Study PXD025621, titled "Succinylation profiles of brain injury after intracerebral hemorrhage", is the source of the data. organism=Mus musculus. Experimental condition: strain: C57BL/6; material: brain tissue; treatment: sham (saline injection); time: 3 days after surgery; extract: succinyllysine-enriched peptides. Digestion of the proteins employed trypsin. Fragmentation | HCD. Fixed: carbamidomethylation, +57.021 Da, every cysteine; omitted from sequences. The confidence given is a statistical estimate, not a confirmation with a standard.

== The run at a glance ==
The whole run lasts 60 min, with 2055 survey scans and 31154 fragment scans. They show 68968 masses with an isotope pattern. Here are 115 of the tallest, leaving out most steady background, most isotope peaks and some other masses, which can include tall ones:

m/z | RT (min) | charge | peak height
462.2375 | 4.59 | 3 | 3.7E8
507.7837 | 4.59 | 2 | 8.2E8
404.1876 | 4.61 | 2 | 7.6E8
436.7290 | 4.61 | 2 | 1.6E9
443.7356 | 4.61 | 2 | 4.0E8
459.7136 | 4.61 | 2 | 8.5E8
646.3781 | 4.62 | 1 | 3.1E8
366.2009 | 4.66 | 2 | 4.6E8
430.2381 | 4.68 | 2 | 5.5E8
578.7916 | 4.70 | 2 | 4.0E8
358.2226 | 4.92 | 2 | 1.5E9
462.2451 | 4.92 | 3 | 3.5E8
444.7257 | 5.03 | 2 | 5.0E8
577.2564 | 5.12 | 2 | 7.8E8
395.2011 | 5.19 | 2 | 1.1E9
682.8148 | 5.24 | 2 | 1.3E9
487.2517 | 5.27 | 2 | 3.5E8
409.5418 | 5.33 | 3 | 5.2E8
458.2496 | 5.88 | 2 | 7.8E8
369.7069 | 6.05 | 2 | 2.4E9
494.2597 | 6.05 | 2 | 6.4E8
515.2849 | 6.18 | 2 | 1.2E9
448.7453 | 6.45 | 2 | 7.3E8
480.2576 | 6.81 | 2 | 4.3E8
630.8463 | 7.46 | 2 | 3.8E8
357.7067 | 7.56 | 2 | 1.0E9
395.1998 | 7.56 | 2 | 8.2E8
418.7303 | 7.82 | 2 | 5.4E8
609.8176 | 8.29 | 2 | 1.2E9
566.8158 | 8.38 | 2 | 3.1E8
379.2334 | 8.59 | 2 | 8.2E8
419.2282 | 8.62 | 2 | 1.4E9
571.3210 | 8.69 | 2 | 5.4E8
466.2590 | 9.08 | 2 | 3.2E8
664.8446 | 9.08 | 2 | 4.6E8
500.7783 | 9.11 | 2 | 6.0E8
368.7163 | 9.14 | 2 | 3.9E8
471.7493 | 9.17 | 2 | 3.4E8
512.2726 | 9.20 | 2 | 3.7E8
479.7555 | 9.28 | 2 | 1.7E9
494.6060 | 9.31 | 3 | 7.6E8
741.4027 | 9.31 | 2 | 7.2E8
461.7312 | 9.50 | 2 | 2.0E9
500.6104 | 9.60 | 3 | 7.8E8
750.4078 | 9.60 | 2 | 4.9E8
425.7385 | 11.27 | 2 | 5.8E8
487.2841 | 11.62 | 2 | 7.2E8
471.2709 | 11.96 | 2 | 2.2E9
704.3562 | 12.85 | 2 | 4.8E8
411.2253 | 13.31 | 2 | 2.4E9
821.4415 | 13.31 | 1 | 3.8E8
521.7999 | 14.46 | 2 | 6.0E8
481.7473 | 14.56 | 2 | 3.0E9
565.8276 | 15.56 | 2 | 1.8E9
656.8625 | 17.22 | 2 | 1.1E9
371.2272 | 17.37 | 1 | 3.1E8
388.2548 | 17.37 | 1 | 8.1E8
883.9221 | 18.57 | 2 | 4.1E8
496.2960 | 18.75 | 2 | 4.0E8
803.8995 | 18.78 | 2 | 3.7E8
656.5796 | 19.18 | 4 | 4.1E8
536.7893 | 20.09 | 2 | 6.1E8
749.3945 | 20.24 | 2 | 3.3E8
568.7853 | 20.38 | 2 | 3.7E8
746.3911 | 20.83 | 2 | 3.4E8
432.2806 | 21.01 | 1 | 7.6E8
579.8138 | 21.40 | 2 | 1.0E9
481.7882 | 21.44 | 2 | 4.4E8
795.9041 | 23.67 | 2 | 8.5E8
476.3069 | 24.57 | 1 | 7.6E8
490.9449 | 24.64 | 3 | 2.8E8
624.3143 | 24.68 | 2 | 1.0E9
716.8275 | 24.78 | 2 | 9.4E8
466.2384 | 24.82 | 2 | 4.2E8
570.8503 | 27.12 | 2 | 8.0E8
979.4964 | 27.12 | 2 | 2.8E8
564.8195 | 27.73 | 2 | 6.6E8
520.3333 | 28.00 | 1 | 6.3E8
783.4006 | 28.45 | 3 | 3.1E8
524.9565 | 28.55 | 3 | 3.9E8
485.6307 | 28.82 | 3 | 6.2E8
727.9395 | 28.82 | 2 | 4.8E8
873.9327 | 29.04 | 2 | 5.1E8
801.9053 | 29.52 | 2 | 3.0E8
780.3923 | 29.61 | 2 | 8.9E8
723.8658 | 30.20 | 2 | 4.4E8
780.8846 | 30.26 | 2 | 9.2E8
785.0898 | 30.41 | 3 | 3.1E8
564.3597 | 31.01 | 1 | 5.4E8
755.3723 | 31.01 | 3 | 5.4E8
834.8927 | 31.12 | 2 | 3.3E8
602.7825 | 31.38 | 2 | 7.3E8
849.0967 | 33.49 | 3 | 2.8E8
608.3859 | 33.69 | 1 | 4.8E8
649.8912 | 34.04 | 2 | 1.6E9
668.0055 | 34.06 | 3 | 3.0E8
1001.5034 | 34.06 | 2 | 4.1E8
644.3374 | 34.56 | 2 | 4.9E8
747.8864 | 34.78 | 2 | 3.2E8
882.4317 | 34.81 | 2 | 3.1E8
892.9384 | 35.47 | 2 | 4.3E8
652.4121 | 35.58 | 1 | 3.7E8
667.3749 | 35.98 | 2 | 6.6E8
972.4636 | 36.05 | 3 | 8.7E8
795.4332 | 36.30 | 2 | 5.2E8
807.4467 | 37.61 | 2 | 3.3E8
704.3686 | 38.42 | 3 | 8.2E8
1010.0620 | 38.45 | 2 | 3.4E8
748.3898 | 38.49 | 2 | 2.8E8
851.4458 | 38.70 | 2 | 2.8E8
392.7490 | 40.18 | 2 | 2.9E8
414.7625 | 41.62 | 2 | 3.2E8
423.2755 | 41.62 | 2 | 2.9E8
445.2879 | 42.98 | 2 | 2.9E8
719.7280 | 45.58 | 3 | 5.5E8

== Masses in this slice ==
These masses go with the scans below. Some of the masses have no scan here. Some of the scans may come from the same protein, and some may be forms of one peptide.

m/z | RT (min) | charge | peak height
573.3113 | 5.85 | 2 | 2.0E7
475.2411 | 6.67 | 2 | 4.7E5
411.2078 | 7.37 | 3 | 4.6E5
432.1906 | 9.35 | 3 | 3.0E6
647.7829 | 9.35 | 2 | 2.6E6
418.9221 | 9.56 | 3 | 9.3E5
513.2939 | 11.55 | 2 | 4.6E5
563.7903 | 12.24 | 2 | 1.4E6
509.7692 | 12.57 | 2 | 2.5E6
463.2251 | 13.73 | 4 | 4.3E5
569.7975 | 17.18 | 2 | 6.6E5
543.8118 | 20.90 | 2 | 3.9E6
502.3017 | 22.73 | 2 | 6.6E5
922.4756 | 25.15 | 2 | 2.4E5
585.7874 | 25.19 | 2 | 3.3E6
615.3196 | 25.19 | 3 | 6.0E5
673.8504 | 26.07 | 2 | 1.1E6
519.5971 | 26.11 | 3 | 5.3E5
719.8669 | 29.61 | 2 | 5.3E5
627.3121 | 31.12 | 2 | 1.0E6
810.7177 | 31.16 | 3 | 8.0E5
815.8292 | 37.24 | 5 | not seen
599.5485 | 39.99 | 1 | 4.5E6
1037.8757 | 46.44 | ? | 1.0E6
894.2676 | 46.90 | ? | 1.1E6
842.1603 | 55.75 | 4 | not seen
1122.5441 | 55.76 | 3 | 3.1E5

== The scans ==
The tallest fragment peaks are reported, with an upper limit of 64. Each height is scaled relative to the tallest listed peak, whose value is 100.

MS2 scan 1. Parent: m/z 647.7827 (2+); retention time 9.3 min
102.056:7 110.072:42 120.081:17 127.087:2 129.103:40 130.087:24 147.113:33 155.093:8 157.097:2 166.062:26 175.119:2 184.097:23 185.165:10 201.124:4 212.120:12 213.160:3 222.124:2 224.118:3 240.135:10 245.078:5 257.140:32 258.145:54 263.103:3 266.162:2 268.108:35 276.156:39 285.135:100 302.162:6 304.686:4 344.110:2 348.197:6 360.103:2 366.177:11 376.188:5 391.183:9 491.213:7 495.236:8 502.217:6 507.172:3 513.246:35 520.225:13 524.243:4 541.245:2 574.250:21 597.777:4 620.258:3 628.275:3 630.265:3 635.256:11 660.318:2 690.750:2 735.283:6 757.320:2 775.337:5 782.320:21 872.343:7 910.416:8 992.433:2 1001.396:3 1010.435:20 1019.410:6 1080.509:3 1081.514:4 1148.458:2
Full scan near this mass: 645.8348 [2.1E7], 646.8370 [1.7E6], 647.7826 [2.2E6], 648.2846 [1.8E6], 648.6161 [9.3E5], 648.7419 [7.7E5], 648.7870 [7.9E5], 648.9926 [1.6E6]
Annotation: {"147.113": "y1", "276.156": "y2", "391.183": "y3", "520.225": "y4", "635.256": "y5", "782.320": "y6", "1010.435": "y7", "574.250": "y8^2+", "285.135": "b2", "513.246": "b3", "660.318": "b4", "775.337": "b5", "1019.410": "b7", "1148.458": "b8", "129.103": "y1-H2O", "130.087": "y1-NH3", "258.145": "y2-H2O", "502.217": "y4-H2O", "495.236": "b3-H2O", "1001.396": "b7-H2O", "257.140": "a2", "245.078": "int DE", "263.103": "int FD", "360.103": "int DED", "366.177": "int HK(succ)", "376.188": "int K(succ)F", "491.213": "int K(succ)FD", "507.172": "int FDED", "620.258": "int K(succ)FDE", "628.275": "int HK(succ)FD", "102.056": "E immonium", "110.072": "H immonium", "120.081": "F immonium"}
Hits:
#1 FHK(succ)FDEDEK - 99%
From: Glycerol-3-phosphate dehydrogenase, mitochondrial (Gpd2, Q64521)

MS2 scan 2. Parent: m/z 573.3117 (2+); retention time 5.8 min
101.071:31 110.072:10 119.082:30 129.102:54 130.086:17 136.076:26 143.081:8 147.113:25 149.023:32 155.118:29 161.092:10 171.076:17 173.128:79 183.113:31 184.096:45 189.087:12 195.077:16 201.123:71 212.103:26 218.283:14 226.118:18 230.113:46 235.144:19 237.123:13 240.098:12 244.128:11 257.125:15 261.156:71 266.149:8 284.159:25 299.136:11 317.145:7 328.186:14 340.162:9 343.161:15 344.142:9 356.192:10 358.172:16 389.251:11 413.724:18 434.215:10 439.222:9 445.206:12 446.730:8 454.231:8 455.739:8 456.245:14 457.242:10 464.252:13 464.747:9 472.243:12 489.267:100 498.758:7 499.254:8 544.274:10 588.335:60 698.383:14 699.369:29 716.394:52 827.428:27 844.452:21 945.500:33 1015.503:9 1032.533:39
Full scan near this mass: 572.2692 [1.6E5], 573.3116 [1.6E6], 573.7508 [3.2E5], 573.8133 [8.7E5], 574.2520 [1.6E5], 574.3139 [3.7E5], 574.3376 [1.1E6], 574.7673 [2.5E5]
Annotation: {"147.113": "y1", "261.156": "y2", "489.267": "y3", "588.335": "y4", "716.394": "y5", "844.452": "y6", "945.500": "y7", "1032.533": "y8", "201.123": "b2", "129.102": "y1-H2O", "130.086": "y1-NH3", "244.128": "y2-NH3", "472.243": "y3-NH3", "699.369": "y5-NH3", "827.428": "y6-NH3", "464.252": "y7-H2O^2+", "1015.503": "y8-NH3", "183.113": "b2-H2O", "284.159": "b3-H2O", "173.128": "a2", "161.092": "int ST-CO", "171.076": "int ST-H2O", "189.087": "int ST", "212.103": "int TQ-H2O", "230.113": "int TQ", "257.125": "int QQ", "299.136": "int STQ-H2O", "317.145": "int STQ", "328.186": "int VK(succ)", "340.162": "int TQQ-H2O", "343.161": "int K(succ)N", "356.192": "int QQV", "358.172": "int TQQ", "445.206": "int STQQ", "456.245": "int QVK(succ)", "457.242": "int TQQV", "101.071": "Q immonium"}
Hits:
#1 ISTQQVK(succ)NK - 99%
From: Glutathione S-transferase kappa 1 (Gstk1, Q9DCM2)

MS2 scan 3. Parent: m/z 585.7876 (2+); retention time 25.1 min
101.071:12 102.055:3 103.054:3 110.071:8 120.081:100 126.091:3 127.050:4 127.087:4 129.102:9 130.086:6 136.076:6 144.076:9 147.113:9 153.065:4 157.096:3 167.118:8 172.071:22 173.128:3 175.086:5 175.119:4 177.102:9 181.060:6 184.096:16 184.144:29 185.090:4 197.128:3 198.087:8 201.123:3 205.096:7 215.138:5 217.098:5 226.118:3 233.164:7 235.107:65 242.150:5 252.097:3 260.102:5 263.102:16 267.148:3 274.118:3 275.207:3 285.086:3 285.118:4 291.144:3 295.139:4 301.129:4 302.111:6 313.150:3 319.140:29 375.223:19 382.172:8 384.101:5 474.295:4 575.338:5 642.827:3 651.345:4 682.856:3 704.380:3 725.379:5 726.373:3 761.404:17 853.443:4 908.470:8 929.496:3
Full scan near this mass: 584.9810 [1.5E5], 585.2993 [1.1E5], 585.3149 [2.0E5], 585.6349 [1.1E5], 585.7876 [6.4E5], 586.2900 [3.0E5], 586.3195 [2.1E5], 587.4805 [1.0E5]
Annotation: {"147.113": "y1", "375.223": "y2", "474.295": "y3", "575.338": "y4", "704.380": "y5", "761.404": "y6", "908.470": "y7", "263.102": "b2", "129.102": "y1-H2O", "130.086": "y1-NH3", "235.107": "a2", "382.172": "a3", "173.128": "int TV-CO", "177.102": "int FG-CO", "201.123": "int TV", "205.096": "int FG", "102.055": "E immonium", "120.081": "F immonium"}
Hits:
#1 DFFGETVK(succ)K - 99%
From: Glutathione S-transferase kappa 1 (Gstk1, Q9DCM2)

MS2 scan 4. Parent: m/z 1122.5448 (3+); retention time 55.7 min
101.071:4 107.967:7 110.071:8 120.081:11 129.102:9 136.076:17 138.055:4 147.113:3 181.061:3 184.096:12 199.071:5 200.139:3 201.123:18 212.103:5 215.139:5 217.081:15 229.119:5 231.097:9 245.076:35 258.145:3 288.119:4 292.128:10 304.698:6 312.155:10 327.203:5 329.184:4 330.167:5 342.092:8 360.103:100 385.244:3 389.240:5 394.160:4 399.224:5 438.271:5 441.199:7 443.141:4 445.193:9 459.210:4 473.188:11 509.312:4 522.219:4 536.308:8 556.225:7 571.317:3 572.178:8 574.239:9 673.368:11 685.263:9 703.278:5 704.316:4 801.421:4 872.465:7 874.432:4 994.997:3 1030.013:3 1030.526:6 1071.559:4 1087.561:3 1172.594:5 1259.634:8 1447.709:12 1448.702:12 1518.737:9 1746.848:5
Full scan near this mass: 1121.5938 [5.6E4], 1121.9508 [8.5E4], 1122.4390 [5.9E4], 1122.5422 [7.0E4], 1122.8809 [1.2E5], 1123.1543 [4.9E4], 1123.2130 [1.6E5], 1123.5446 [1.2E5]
Annotation: {"147.113": "y1", "389.240": "y3", "536.308": "y4", "673.368": "y5", "801.421": "y6", "872.465": "y7", "1071.559": "y9", "1172.594": "y10", "1259.634": "y11", "1447.709": "y13", "1518.737": "y14", "1746.848": "y15", "1030.013": "y19^2+", "245.076": "b2", "360.103": "b3", "473.188": "b4", "574.239": "b5", "703.278": "b6", "129.102": "y1-H2O", "258.145": "y2-H2O", "342.092": "b3-H2O", "556.225": "b5-H2O", "685.263": "b6-H2O", "217.081": "a2", "445.193": "a4", "201.123": "int SI", "215.139": "int IT", "229.119": "int DI", "231.097": "int TE", "292.128": "int YQ", "312.155": "int DIT-H2O", "327.203": "int LAAA", "329.184": "int QSI", "330.167": "int DIT", "385.244": "int SILA", "394.160": "int TEY", "399.224": "int AVK(succ)", "459.210": "int EDIT", "522.219": "int TEYQ", "101.071": "Q immonium", "110.071": "H immonium", "120.081": "F immonium", "136.076": "Y immonium", "1448.702": "y13 iso1"}
Hits:
#1 DEDITEYQSILAAAVK(succ)AGMSTAQAQHFLEK - 99%
From: Glutathione S-transferase kappa 1 (Gstk1, Q9DCM2)

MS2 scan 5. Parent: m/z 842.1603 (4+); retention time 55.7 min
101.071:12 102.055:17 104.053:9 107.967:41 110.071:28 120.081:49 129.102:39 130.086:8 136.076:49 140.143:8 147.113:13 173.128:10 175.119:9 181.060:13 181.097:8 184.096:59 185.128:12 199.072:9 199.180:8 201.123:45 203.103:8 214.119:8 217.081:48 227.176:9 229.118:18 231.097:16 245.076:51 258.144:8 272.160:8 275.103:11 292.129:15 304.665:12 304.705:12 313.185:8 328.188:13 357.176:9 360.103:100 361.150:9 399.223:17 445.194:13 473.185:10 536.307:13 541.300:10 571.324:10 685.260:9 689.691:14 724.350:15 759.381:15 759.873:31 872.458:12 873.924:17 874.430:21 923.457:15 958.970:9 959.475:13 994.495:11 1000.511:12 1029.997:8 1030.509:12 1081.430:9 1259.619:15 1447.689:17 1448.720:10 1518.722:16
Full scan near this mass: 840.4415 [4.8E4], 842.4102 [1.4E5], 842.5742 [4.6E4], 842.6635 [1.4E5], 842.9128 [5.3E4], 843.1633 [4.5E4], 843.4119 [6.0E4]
The same neutral mass as scan 4, at another charge and at about the same time. Recurring here: scan 4's b4, y1, y4, y7, y11, y13, y14 and y19^2+.
Annotation: {"147.113": "y1", "536.307": "y4", "872.458": "y7", "1000.511": "y8", "1259.619": "y11", "1447.689": "y13", "724.350": "y13^2+", "1518.722": "y14", "759.873": "y14^2+", "873.924": "y15^2+", "923.457": "y16^2+", "958.970": "y17^2+", "994.495": "y18^2+", "1029.997": "y19^2+", "245.076": "b2", "360.103": "b3", "473.185": "b4", "1081.430": "b9", "129.102": "y1-H2O", "130.086": "y1-NH3", "258.144": "y2-H2O", "685.260": "b6-H2O", "217.081": "a2", "445.194": "a4", "173.128": "int SI-CO", "185.128": "int LA", "199.180": "int IL-CO", "201.123": "int SI", "203.103": "int TE-CO", "214.119": "int AAA", "227.176": "int IL", "229.118": "int DI", "231.097": "int TE", "292.129": "int YQ", "313.185": "int AAAV", "328.188": "int VK(succ)", "357.176": "int K(succ)AG", "399.223": "int AVK(succ)", "101.071": "Q immonium", "102.055": "E immonium", "104.053": "M immonium", "110.071": "H immonium", "120.081": "F immonium", "136.076": "Y immonium", "874.430": "y15^2+ iso1", "959.475": "y17^2+ iso1"}
Hits:
#1 DEDITEYQSILAAAVK(succ)AGMSTAQAQHFLEK - 99%
From: Glutathione S-transferase kappa 1 (Gstk1, Q9DCM2)

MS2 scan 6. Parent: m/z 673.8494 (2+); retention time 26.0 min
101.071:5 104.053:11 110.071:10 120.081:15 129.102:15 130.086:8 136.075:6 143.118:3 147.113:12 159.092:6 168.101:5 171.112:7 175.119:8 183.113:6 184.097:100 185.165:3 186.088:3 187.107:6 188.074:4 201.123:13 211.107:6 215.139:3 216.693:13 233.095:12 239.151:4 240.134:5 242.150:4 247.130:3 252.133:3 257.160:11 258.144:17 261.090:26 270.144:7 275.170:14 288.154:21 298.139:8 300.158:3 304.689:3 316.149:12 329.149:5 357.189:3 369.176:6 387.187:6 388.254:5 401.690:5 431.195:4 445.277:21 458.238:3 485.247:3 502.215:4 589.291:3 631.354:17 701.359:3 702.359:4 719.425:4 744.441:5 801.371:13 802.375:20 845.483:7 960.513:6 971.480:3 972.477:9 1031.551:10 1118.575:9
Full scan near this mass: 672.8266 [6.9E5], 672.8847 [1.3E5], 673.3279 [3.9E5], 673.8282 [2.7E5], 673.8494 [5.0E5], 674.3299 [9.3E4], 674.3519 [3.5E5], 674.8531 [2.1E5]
Annotation: {"147.113": "y1", "275.170": "y2", "388.254": "y3", "445.277": "y4", "631.354": "y5", "744.441": "y6", "845.483": "y7", "960.513": "y8", "1031.551": "y9", "1118.575": "y10", "316.149": "b2", "387.187": "b3", "502.215": "b4", "129.102": "y1-H2O", "130.086": "y1-NH3", "257.160": "y2-H2O", "258.144": "y2-NH3", "298.139": "b2-H2O", "369.176": "b3-H2O", "201.123": "a1", "288.154": "a2", "357.189": "int LWG", "458.238": "int TLWG", "485.247": "int WGIQ", "101.071": "Q immonium", "159.092": "W immonium"}
Hits:
#1 K(succ)SADTLWGIQK - 99%
From: L-lactate dehydrogenase A chain (Ldha, P06151)

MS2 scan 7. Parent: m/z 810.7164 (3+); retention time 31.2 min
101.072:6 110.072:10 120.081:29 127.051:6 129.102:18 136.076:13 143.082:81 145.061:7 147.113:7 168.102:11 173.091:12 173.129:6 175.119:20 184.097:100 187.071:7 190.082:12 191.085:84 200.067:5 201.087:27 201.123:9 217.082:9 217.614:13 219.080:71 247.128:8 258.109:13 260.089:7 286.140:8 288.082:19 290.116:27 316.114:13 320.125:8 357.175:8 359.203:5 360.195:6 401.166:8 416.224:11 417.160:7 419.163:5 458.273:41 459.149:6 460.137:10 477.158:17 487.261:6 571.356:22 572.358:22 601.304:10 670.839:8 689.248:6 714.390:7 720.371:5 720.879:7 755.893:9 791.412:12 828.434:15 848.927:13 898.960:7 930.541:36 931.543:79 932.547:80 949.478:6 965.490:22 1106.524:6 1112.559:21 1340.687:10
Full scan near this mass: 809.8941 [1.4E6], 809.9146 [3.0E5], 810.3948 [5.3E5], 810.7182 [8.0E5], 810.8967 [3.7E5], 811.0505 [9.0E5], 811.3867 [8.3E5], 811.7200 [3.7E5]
Annotation: {"175.119": "y1", "359.203": "y3", "416.224": "y4", "487.261": "y5", "601.304": "y6", "714.390": "y7", "828.434": "y8", "965.490": "y9", "1112.559": "y10", "670.839": "y11^2+", "720.371": "y12^2+", "755.893": "y13^2+", "791.412": "y14^2+", "848.927": "y15^2+", "1106.524": "y20^2+", "219.080": "b2", "290.116": "b3", "419.163": "b4", "191.085": "a2", "258.109": "int DAA", "286.140": "int VDA", "316.114": "int AED", "357.175": "int VDAA", "417.160": "int AEDT", "110.072": "H immonium", "120.081": "F immonium", "720.879": "y12^2+ iso1"}
Hits:
#1 SMAEDTVDAAVK(succ)FHNLNAGPSR - 99%
From: Glycerol-3-phosphate dehydrogenase, mitochondrial (Gpd2, Q64521)

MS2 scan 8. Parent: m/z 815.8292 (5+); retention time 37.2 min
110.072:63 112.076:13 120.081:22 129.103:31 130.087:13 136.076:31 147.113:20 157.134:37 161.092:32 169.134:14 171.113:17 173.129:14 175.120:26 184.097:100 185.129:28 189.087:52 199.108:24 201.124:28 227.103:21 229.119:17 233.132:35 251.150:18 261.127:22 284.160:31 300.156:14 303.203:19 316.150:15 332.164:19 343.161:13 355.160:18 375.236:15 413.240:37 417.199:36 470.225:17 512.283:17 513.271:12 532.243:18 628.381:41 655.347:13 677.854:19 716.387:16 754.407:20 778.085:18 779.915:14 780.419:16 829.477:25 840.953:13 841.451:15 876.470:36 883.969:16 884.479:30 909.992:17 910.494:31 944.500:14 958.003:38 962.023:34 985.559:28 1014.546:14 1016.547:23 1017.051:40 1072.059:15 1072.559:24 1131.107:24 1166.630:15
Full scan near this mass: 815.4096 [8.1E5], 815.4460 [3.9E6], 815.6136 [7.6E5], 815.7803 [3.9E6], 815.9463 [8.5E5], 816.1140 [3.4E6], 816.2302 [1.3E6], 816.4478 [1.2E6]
Annotation: none
Hits: none found

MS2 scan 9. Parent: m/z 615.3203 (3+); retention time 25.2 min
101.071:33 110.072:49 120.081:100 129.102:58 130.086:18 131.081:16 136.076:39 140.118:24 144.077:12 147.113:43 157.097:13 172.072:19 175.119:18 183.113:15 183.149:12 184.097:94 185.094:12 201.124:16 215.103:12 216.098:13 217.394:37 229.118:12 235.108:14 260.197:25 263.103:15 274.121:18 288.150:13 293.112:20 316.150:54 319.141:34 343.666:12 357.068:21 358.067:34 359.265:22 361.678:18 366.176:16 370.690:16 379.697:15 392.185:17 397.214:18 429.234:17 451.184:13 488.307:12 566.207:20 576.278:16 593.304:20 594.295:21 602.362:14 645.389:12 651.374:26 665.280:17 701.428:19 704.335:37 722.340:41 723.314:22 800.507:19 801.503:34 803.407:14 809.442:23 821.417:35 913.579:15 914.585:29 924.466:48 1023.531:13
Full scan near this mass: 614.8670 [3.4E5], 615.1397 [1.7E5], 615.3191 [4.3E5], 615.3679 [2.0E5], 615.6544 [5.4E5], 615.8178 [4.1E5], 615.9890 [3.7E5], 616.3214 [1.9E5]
Annotation: {"147.113": "y1", "260.197": "y2", "359.265": "y3", "488.307": "y4", "651.374": "y5", "809.442": "y7", "924.466": "y8", "1023.531": "y9", "229.118": "b2", "366.176": "b3", "594.295": "b4", "722.340": "b5", "361.678": "b5^2+", "821.417": "b6", "129.102": "y1-H2O", "130.086": "y1-NH3", "576.278": "b4-H2O", "704.335": "b5-H2O", "803.407": "b6-H2O", "201.124": "a2", "392.185": "int YEV", "451.184": "int SAYE", "593.304": "int VHK(succ)Q", "101.071": "Q immonium", "110.072": "H immonium", "136.076": "Y immonium"}
Hits:
#1 EVHK(succ)QVVDSAYEVIK - 99%
From: L-lactate dehydrogenase A chain (Ldha, P06151)

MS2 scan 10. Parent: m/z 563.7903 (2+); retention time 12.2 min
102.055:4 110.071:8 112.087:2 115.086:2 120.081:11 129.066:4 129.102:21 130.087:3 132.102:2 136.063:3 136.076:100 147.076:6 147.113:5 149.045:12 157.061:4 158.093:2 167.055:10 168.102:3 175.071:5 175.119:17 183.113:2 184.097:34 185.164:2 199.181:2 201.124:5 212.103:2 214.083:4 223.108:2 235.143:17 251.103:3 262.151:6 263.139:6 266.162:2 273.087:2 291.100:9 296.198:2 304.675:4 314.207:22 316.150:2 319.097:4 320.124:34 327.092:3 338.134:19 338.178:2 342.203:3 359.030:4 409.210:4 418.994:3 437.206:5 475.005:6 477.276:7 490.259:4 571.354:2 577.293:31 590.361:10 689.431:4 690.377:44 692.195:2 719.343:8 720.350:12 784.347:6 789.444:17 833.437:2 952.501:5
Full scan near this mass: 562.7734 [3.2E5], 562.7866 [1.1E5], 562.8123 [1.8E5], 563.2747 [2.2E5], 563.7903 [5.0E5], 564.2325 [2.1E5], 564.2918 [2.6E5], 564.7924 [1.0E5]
Annotation: {"175.119": "y1", "262.151": "y2", "490.259": "y3", "577.293": "y4", "690.377": "y5", "789.444": "y6", "952.501": "y7", "175.071": "b2", "338.134": "b3", "437.206": "b4", "158.093": "y1-NH3", "157.061": "b2-H2O", "320.124": "b3-H2O", "147.076": "a2", "409.210": "a4", "183.113": "int LS-H2O", "201.124": "int LS", "223.108": "int SY-CO", "235.143": "int YV-CO", "251.103": "int SY", "263.139": "int YV", "316.150": "int SK(succ)", "112.087": "R-NH3 immonium", "136.076": "Y immonium"}
Hits:
#1 SSYVLSK(succ)SR - 99%
From: Glycerol-3-phosphate dehydrogenase, mitochondrial (Gpd2, Q64521)

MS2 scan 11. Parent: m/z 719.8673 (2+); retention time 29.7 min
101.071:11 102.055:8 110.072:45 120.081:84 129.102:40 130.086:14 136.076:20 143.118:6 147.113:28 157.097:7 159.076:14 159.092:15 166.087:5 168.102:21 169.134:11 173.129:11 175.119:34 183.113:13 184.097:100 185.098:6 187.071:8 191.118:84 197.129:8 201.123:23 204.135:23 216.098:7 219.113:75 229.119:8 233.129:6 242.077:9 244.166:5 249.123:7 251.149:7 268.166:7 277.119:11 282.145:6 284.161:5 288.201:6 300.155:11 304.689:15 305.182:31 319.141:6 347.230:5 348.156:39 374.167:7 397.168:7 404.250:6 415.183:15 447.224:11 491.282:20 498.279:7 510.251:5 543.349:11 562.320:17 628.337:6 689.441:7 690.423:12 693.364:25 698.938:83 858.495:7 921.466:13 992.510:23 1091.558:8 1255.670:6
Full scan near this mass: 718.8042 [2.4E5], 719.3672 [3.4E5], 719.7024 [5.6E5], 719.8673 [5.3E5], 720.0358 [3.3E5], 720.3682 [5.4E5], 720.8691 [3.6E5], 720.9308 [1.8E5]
Annotation: {"147.113": "y1", "204.135": "y2", "305.182": "y3", "404.250": "y4", "491.282": "y5", "562.320": "y6", "693.364": "y7", "921.466": "y8", "992.510": "y9", "219.113": "b2", "348.156": "b3", "447.224": "b4", "129.102": "y1-H2O", "130.086": "y1-NH3", "191.118": "a2", "159.076": "int AS", "173.129": "int VT-CO", "183.113": "int VT-H2O", "201.123": "int VT", "229.119": "int EV", "249.123": "int FE-CO", "277.119": "int FE", "300.155": "int AK(succ)", "102.055": "E immonium", "120.081": "F immonium"}
Hits:
#1 AFEVAK(succ)MASVTGK - 99%
From: Glycerol-3-phosphate dehydrogenase, mitochondrial (Gpd2, Q64521)

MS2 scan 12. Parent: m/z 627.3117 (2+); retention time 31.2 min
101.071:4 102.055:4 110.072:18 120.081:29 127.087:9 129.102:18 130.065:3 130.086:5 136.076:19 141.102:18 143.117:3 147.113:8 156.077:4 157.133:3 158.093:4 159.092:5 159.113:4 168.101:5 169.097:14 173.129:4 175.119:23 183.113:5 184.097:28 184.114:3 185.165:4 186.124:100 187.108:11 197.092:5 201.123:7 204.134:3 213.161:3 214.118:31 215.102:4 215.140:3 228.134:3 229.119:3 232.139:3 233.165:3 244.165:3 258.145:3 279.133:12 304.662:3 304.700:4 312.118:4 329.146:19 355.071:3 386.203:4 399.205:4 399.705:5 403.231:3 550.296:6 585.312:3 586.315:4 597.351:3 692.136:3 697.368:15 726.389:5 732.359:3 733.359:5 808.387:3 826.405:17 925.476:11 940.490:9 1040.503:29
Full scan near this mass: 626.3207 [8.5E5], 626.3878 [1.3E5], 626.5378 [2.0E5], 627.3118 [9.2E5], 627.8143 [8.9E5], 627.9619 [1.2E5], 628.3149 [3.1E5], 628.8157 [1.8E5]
Annotation: {"175.119": "y1", "403.231": "y2", "550.296": "y3", "697.368": "y4", "826.405": "y5", "925.476": "y6", "1040.503": "y7", "214.118": "b2", "329.146": "b3", "158.093": "y1-NH3", "386.203": "y2-NH3", "808.387": "y5-H2O", "197.092": "b2-NH3", "312.118": "b3-NH3", "186.124": "a2", "187.108": "int VD-CO", "201.123": "int VE-CO", "215.102": "int VD", "229.119": "int VE", "102.055": "E immonium", "120.081": "F immonium"}
Hits:
#1 NVDVEFFK(succ)R - 99%
From: Microtubule-associated protein 1B (Map1b, P14873)

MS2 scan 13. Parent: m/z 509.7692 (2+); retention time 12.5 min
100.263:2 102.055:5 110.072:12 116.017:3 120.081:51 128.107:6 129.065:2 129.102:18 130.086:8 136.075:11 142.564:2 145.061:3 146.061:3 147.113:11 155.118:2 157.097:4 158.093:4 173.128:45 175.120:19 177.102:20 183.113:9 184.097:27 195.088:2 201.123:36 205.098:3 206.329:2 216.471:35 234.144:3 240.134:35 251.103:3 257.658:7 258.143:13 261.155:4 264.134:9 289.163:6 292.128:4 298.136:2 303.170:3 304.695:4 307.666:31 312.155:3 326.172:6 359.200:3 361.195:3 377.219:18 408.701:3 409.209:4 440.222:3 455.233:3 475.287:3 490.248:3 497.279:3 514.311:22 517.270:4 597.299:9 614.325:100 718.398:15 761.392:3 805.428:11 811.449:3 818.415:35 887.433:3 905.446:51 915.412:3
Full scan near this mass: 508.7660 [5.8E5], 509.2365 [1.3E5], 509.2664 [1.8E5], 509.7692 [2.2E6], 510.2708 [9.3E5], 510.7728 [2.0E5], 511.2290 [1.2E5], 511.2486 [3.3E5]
Annotation: {"175.120": "y1", "289.163": "y2", "517.270": "y3", "614.325": "y4", "307.666": "y4^2+", "761.392": "y5", "818.415": "y6", "905.446": "y7", "201.123": "b2", "258.143": "b3", "158.093": "y1-NH3", "597.299": "y4-NH3", "887.433": "y7-H2O", "183.113": "b2-H2O", "240.134": "b3-H2O", "173.128": "a2", "145.061": "int SG", "177.102": "int GF-CO", "205.098": "int GF", "292.128": "int SGF", "326.172": "int PK(succ)", "120.081": "F immonium"}
Hits:
#1 ISGFPK(succ)NR - 99%
From: L-lactate dehydrogenase A chain (Ldha, P06151)

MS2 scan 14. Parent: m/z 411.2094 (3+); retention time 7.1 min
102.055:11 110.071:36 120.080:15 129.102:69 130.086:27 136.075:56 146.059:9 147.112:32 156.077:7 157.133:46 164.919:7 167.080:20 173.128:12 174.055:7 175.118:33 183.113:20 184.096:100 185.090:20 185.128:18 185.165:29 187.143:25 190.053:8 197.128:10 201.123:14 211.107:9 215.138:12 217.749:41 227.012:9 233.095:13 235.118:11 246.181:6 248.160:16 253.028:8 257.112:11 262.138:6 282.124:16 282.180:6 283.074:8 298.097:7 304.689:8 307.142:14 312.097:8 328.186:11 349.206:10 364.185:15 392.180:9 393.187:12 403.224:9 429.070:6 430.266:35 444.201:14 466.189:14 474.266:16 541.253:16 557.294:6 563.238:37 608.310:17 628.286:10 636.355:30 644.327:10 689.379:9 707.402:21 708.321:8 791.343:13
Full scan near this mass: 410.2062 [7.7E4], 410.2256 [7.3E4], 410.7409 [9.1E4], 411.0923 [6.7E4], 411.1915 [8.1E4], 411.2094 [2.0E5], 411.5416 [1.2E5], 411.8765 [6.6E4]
Annotation: {"147.112": "y1", "307.142": "y2", "444.201": "y3", "541.253": "y4", "628.286": "y5", "791.343": "y6", "129.102": "y1-H2O", "130.086": "y1-NH3", "185.165": "a2", "110.071": "H immonium", "136.075": "Y immonium"}
Hits:
#1 IVK(succ)YSPHCK - 75%
From: L-lactate dehydrogenase A chain (Ldha, P06151), if the peptide is right

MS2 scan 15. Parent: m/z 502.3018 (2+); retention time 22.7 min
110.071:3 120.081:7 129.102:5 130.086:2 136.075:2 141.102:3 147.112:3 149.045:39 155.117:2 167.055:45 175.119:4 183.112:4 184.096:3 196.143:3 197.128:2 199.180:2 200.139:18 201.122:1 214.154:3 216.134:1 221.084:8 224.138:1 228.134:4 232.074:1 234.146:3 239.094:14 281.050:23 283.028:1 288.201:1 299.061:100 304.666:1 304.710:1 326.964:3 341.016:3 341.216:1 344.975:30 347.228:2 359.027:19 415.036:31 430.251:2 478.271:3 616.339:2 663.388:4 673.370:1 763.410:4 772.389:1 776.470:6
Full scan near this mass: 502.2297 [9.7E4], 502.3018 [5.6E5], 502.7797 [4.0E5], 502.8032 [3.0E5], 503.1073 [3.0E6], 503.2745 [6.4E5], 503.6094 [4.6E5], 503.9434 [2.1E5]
Annotation: none
Hits: no reliable match

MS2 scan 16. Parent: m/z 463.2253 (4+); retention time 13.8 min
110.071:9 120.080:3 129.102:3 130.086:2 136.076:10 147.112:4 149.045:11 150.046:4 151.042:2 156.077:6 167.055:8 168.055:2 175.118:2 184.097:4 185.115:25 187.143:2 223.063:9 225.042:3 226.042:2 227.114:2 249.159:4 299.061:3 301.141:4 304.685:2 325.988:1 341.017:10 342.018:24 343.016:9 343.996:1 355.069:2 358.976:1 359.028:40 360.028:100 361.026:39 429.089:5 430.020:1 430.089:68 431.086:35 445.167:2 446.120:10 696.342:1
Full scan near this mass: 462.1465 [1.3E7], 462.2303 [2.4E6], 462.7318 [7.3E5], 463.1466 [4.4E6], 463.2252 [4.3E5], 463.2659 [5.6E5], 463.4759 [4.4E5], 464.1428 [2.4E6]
Annotation: none
Hits: not identified

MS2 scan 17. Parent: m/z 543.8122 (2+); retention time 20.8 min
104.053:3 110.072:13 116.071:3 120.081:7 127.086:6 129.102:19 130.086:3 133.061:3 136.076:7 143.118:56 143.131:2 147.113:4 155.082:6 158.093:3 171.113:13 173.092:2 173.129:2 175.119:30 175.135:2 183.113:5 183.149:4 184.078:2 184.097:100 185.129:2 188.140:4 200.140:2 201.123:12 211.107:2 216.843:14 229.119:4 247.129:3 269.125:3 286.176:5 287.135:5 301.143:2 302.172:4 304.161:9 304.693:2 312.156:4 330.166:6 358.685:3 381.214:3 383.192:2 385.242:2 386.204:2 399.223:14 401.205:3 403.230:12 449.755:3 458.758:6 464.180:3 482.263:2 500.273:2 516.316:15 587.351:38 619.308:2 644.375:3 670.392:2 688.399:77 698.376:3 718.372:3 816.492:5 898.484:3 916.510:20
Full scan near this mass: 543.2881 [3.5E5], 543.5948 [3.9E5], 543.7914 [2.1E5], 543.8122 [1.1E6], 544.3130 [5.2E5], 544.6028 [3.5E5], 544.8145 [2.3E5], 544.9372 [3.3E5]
Annotation: {"175.119": "y1", "304.161": "y2", "403.230": "y3", "516.316": "y4", "587.351": "y5", "688.399": "y6", "916.510": "y7", "458.758": "y7^2+", "171.113": "b2", "399.223": "b3", "500.273": "b4", "158.093": "y1-NH3", "287.135": "y2-NH3", "386.204": "y3-NH3", "670.392": "y6-H2O", "449.755": "y7-H2O^2+", "381.214": "b3-H2O", "482.263": "b4-H2O", "143.118": "a2", "155.082": "int TA-H2O", "173.092": "int TA", "185.129": "int AL", "201.123": "int VE-CO", "211.107": "int VE-H2O", "229.119": "int VE", "286.176": "int TAL", "302.172": "int K(succ)T-CO", "312.156": "int K(succ)T-H2O", "330.166": "int K(succ)T", "383.192": "int K(succ)TA-H2O", "385.242": "int TALV", "401.205": "int K(succ)TA"}
Hits:
#1 GLK(succ)TALVER - 99%
From: Glycerol-3-phosphate dehydrogenase, mitochondrial (Gpd2, Q64521)

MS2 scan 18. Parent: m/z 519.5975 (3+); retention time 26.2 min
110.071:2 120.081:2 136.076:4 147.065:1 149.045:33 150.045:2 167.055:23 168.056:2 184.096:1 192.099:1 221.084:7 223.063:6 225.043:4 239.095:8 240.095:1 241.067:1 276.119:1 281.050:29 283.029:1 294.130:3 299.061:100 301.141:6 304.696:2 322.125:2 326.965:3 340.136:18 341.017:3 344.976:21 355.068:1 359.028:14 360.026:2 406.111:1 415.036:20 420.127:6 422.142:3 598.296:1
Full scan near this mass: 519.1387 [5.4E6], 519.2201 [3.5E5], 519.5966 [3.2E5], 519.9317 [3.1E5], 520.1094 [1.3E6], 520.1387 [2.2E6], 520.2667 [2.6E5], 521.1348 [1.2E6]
Annotation: {"598.296": "b5", "301.141": "y4-NH3^2+", "110.071": "H immonium", "120.081": "F immonium"}
Hits:
#1 ALEHFPMLQKDK(succ) - 25%
From: Glycerol-3-phosphate dehydrogenase, mitochondrial (Gpd2, Q64521), if the peptide is right

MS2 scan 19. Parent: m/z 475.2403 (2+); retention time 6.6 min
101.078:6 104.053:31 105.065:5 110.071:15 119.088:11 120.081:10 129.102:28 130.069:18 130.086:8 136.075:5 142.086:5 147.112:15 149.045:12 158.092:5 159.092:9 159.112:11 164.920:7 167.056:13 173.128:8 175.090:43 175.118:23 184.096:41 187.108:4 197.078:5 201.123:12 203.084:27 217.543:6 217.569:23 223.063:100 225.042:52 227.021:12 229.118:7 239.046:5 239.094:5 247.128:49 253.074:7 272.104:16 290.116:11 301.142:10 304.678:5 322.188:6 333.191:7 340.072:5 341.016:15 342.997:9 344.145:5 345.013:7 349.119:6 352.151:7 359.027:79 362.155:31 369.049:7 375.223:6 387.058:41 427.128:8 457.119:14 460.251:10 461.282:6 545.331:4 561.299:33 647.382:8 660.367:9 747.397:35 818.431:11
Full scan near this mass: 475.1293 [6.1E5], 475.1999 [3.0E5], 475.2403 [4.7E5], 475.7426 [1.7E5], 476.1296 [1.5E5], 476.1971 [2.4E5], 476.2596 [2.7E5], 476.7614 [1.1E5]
Annotation: {"175.118": "y1", "460.251": "y3", "561.299": "y4", "660.367": "y5", "747.397": "y6", "818.431": "y7", "203.084": "b2", "290.116": "b3", "158.092": "y1-NH3", "272.104": "b3-H2O", "175.090": "a2", "104.053": "M immonium"}
Hits:
#1 MASVTGK(succ)R - 85%
From: Glycerol-3-phosphate dehydrogenase, mitochondrial (Gpd2, Q64521)

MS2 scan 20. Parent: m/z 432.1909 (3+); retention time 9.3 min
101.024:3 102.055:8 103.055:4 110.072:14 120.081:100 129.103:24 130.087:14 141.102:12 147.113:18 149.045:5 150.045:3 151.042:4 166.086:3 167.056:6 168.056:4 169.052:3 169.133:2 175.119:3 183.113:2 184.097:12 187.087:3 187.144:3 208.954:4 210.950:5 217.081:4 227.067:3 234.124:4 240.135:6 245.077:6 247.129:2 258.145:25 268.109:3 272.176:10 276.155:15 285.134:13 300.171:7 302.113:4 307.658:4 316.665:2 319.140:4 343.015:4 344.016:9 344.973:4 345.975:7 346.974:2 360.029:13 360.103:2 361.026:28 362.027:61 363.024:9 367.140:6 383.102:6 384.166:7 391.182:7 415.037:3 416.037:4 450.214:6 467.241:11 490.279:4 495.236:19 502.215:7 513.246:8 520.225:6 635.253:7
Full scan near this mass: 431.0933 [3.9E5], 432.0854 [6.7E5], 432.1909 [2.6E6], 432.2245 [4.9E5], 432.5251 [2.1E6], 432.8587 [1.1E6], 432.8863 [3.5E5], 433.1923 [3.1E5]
The same neutral mass as scan 1, at another charge and at about the same time. Recurring here: scan 1's b2, b3, y1, y2, y3, y4 and y5.
Annotation: {"147.113": "y1", "276.155": "y2", "391.182": "y3", "520.225": "y4", "635.253": "y5", "285.134": "b2", "513.246": "b3", "129.103": "y1-H2O", "130.087": "y1-NH3", "258.145": "y2-H2O", "187.087": "y3-H2O^2+", "502.215": "y4-H2O", "495.236": "b3-H2O", "217.081": "int DE-CO", "227.067": "int DE-H2O", "245.077": "int DE", "360.103": "int DED", "102.055": "E immonium", "110.072": "H immonium", "120.081": "F immonium"}
Hits:
#1 FHK(succ)FDEDEK - 99%
From: Glycerol-3-phosphate dehydrogenase, mitochondrial (Gpd2, Q64521)

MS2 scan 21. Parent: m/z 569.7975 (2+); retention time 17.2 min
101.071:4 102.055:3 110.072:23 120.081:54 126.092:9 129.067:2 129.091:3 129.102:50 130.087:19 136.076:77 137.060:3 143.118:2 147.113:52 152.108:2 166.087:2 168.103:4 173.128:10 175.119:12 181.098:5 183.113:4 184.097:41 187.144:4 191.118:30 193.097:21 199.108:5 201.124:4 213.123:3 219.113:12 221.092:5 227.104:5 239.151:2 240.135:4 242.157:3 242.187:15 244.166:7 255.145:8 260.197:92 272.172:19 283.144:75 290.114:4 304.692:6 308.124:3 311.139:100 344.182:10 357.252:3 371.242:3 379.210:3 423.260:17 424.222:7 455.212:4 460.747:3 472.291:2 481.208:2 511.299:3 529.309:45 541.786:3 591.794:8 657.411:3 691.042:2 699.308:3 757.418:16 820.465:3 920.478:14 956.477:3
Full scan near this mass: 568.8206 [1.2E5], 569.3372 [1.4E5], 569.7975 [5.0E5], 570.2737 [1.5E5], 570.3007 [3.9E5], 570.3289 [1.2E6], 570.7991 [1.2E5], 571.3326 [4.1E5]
Annotation: {"175.119": "y1", "272.172": "y2", "371.242": "y3", "472.291": "y4", "529.309": "y5", "757.418": "y6", "379.210": "y6^2+", "920.478": "y7", "460.747": "y7^2+", "219.113": "b2", "255.145": "y2-NH3", "511.299": "y5-H2O", "191.118": "a2", "120.081": "F immonium", "136.076": "Y immonium"}
Hits:
#1 AFYK(succ)GTVPR - 99%
From: Tricarboxylate transport protein, mitochondrial (Slc25a1, Q8JZU2)

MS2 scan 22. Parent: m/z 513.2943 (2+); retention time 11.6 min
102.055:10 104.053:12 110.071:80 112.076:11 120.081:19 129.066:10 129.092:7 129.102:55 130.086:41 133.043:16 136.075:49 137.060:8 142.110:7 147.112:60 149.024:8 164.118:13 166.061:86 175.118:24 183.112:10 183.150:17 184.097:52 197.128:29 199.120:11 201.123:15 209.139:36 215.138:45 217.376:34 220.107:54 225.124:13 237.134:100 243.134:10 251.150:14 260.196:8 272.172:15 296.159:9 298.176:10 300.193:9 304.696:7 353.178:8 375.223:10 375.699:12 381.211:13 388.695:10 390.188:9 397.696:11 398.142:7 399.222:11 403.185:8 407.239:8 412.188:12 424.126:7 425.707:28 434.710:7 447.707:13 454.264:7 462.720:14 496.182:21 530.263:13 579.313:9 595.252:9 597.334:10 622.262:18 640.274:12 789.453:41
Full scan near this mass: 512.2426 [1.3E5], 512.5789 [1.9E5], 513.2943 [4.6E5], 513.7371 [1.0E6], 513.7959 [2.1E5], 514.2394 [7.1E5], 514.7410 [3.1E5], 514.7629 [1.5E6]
Annotation: {"147.112": "y1", "260.196": "y2", "579.313": "y5", "789.453": "y7", "237.134": "b2", "129.102": "y1-H2O", "130.086": "y1-NH3", "209.139": "a2", "298.176": "int PIS", "399.222": "int PIST", "530.263": "int PISTM", "104.053": "M immonium", "110.071": "H immonium"}
Hits:
#1 VHPISTMIK - 55%
From: L-lactate dehydrogenase A chain (Ldha, P06151), if the peptide is right

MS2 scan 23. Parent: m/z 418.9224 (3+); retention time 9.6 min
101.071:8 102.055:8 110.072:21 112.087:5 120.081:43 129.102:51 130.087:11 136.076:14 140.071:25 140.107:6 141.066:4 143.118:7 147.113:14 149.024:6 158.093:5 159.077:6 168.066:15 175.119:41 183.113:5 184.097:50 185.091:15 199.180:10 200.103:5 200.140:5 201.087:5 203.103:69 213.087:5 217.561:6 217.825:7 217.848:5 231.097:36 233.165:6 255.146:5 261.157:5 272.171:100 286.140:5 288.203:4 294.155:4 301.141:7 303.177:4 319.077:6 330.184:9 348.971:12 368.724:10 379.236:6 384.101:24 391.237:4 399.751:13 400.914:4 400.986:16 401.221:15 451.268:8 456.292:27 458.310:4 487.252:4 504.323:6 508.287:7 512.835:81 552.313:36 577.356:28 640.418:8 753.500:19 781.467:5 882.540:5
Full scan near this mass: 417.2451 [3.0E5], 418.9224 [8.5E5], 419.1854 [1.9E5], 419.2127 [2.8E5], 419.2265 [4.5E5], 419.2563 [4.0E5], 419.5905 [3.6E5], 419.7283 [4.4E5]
Annotation: {"175.119": "y1", "272.171": "y2", "399.751": "y6^2+", "456.292": "y7^2+", "512.835": "y8^2+", "577.356": "y9^2+", "231.097": "b2", "158.093": "y1-NH3", "255.146": "y2-NH3", "781.467": "y6-NH3", "391.237": "y6-NH3^2+", "504.323": "y8-NH3^2+", "213.087": "b2-H2O", "203.103": "a2", "102.055": "E immonium", "112.087": "R-NH3 immonium"}
Hits:
#1 TELIKRIEPR - 99%
From: Ig gamma-3 chain C region (P03987)

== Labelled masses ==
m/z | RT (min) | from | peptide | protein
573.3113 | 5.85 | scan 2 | ISTQQVK(succ)NK | Gstk1
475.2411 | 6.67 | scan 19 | MASVTGK(succ)R | Gpd2
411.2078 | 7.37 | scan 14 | IVK(succ)YSPHCK (uncertain) | Ldha, if the peptide is right
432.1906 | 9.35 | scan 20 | FHK(succ)FDEDEK | Gpd2
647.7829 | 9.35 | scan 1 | FHK(succ)FDEDEK | Gpd2
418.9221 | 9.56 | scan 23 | TELIKRIEPR | Ig gamma-3 chain C region (P03987)
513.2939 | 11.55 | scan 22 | VHPISTMIK (uncertain) | Ldha, if the peptide is right
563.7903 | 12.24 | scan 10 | SSYVLSK(succ)SR | Gpd2
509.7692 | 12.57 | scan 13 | ISGFPK(succ)NR | Ldha
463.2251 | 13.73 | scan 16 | no label | -
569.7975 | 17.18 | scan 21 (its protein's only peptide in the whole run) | AFYK(succ)GTVPR | Slc25a1 (rests on one peptide)
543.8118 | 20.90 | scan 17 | GLK(succ)TALVER | Gpd2
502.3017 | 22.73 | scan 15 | no label | -
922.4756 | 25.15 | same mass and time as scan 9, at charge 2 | EVHK(succ)QVVDSAYEVIK | Ldha
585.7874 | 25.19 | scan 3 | DFFGETVK(succ)K | Gstk1
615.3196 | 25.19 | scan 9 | EVHK(succ)QVVDSAYEVIK | Ldha
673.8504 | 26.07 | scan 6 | K(succ)SADTLWGIQK | Ldha
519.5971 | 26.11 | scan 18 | ALEHFPMLQKDK(succ) (only a guess) | Gpd2, if the peptide is right
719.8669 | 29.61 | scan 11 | AFEVAK(succ)MASVTGK | Gpd2
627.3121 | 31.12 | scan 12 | NVDVEFFK(succ)R | Map1b
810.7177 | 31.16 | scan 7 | SMAEDTVDAAVK(succ)FHNLNAGPSR | Gpd2
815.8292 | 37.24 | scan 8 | no label | -
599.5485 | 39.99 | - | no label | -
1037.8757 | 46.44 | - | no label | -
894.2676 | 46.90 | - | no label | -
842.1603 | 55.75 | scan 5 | DEDITEYQSILAAAVK(succ)AGMSTAQAQHFLEK | Gstk1
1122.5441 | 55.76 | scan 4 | DEDITEYQSILAAAVK(succ)AGMSTAQAQHFLEK | Gstk1

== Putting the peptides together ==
- Scans 1, 7, 10, 11, 17, 19 and 20: 6 peptides of Glycerol-3-phosphate dehydrogenase, mitochondrial (Gpd2, Q64521). These scans cover residues 92-100, 191-199, 442-463, 505-518 and 632-640 of its 727 residues. Scan 18 may belong here too.
- Scans 2, 3, 4 and 5: 3 peptides of Glutathione S-transferase kappa 1 (Gstk1, Q9DCM2). These scans cover residues 86-94 and 129-167 of its 226 residues.
- Scans 6, 9 and 13: 3 peptides of L-lactate dehydrogenase A chain (Ldha, P06151). These scans cover residues 150-157, 229-243 and 318-328 of its 332 residues. Scans 14 and 22 may belong here too.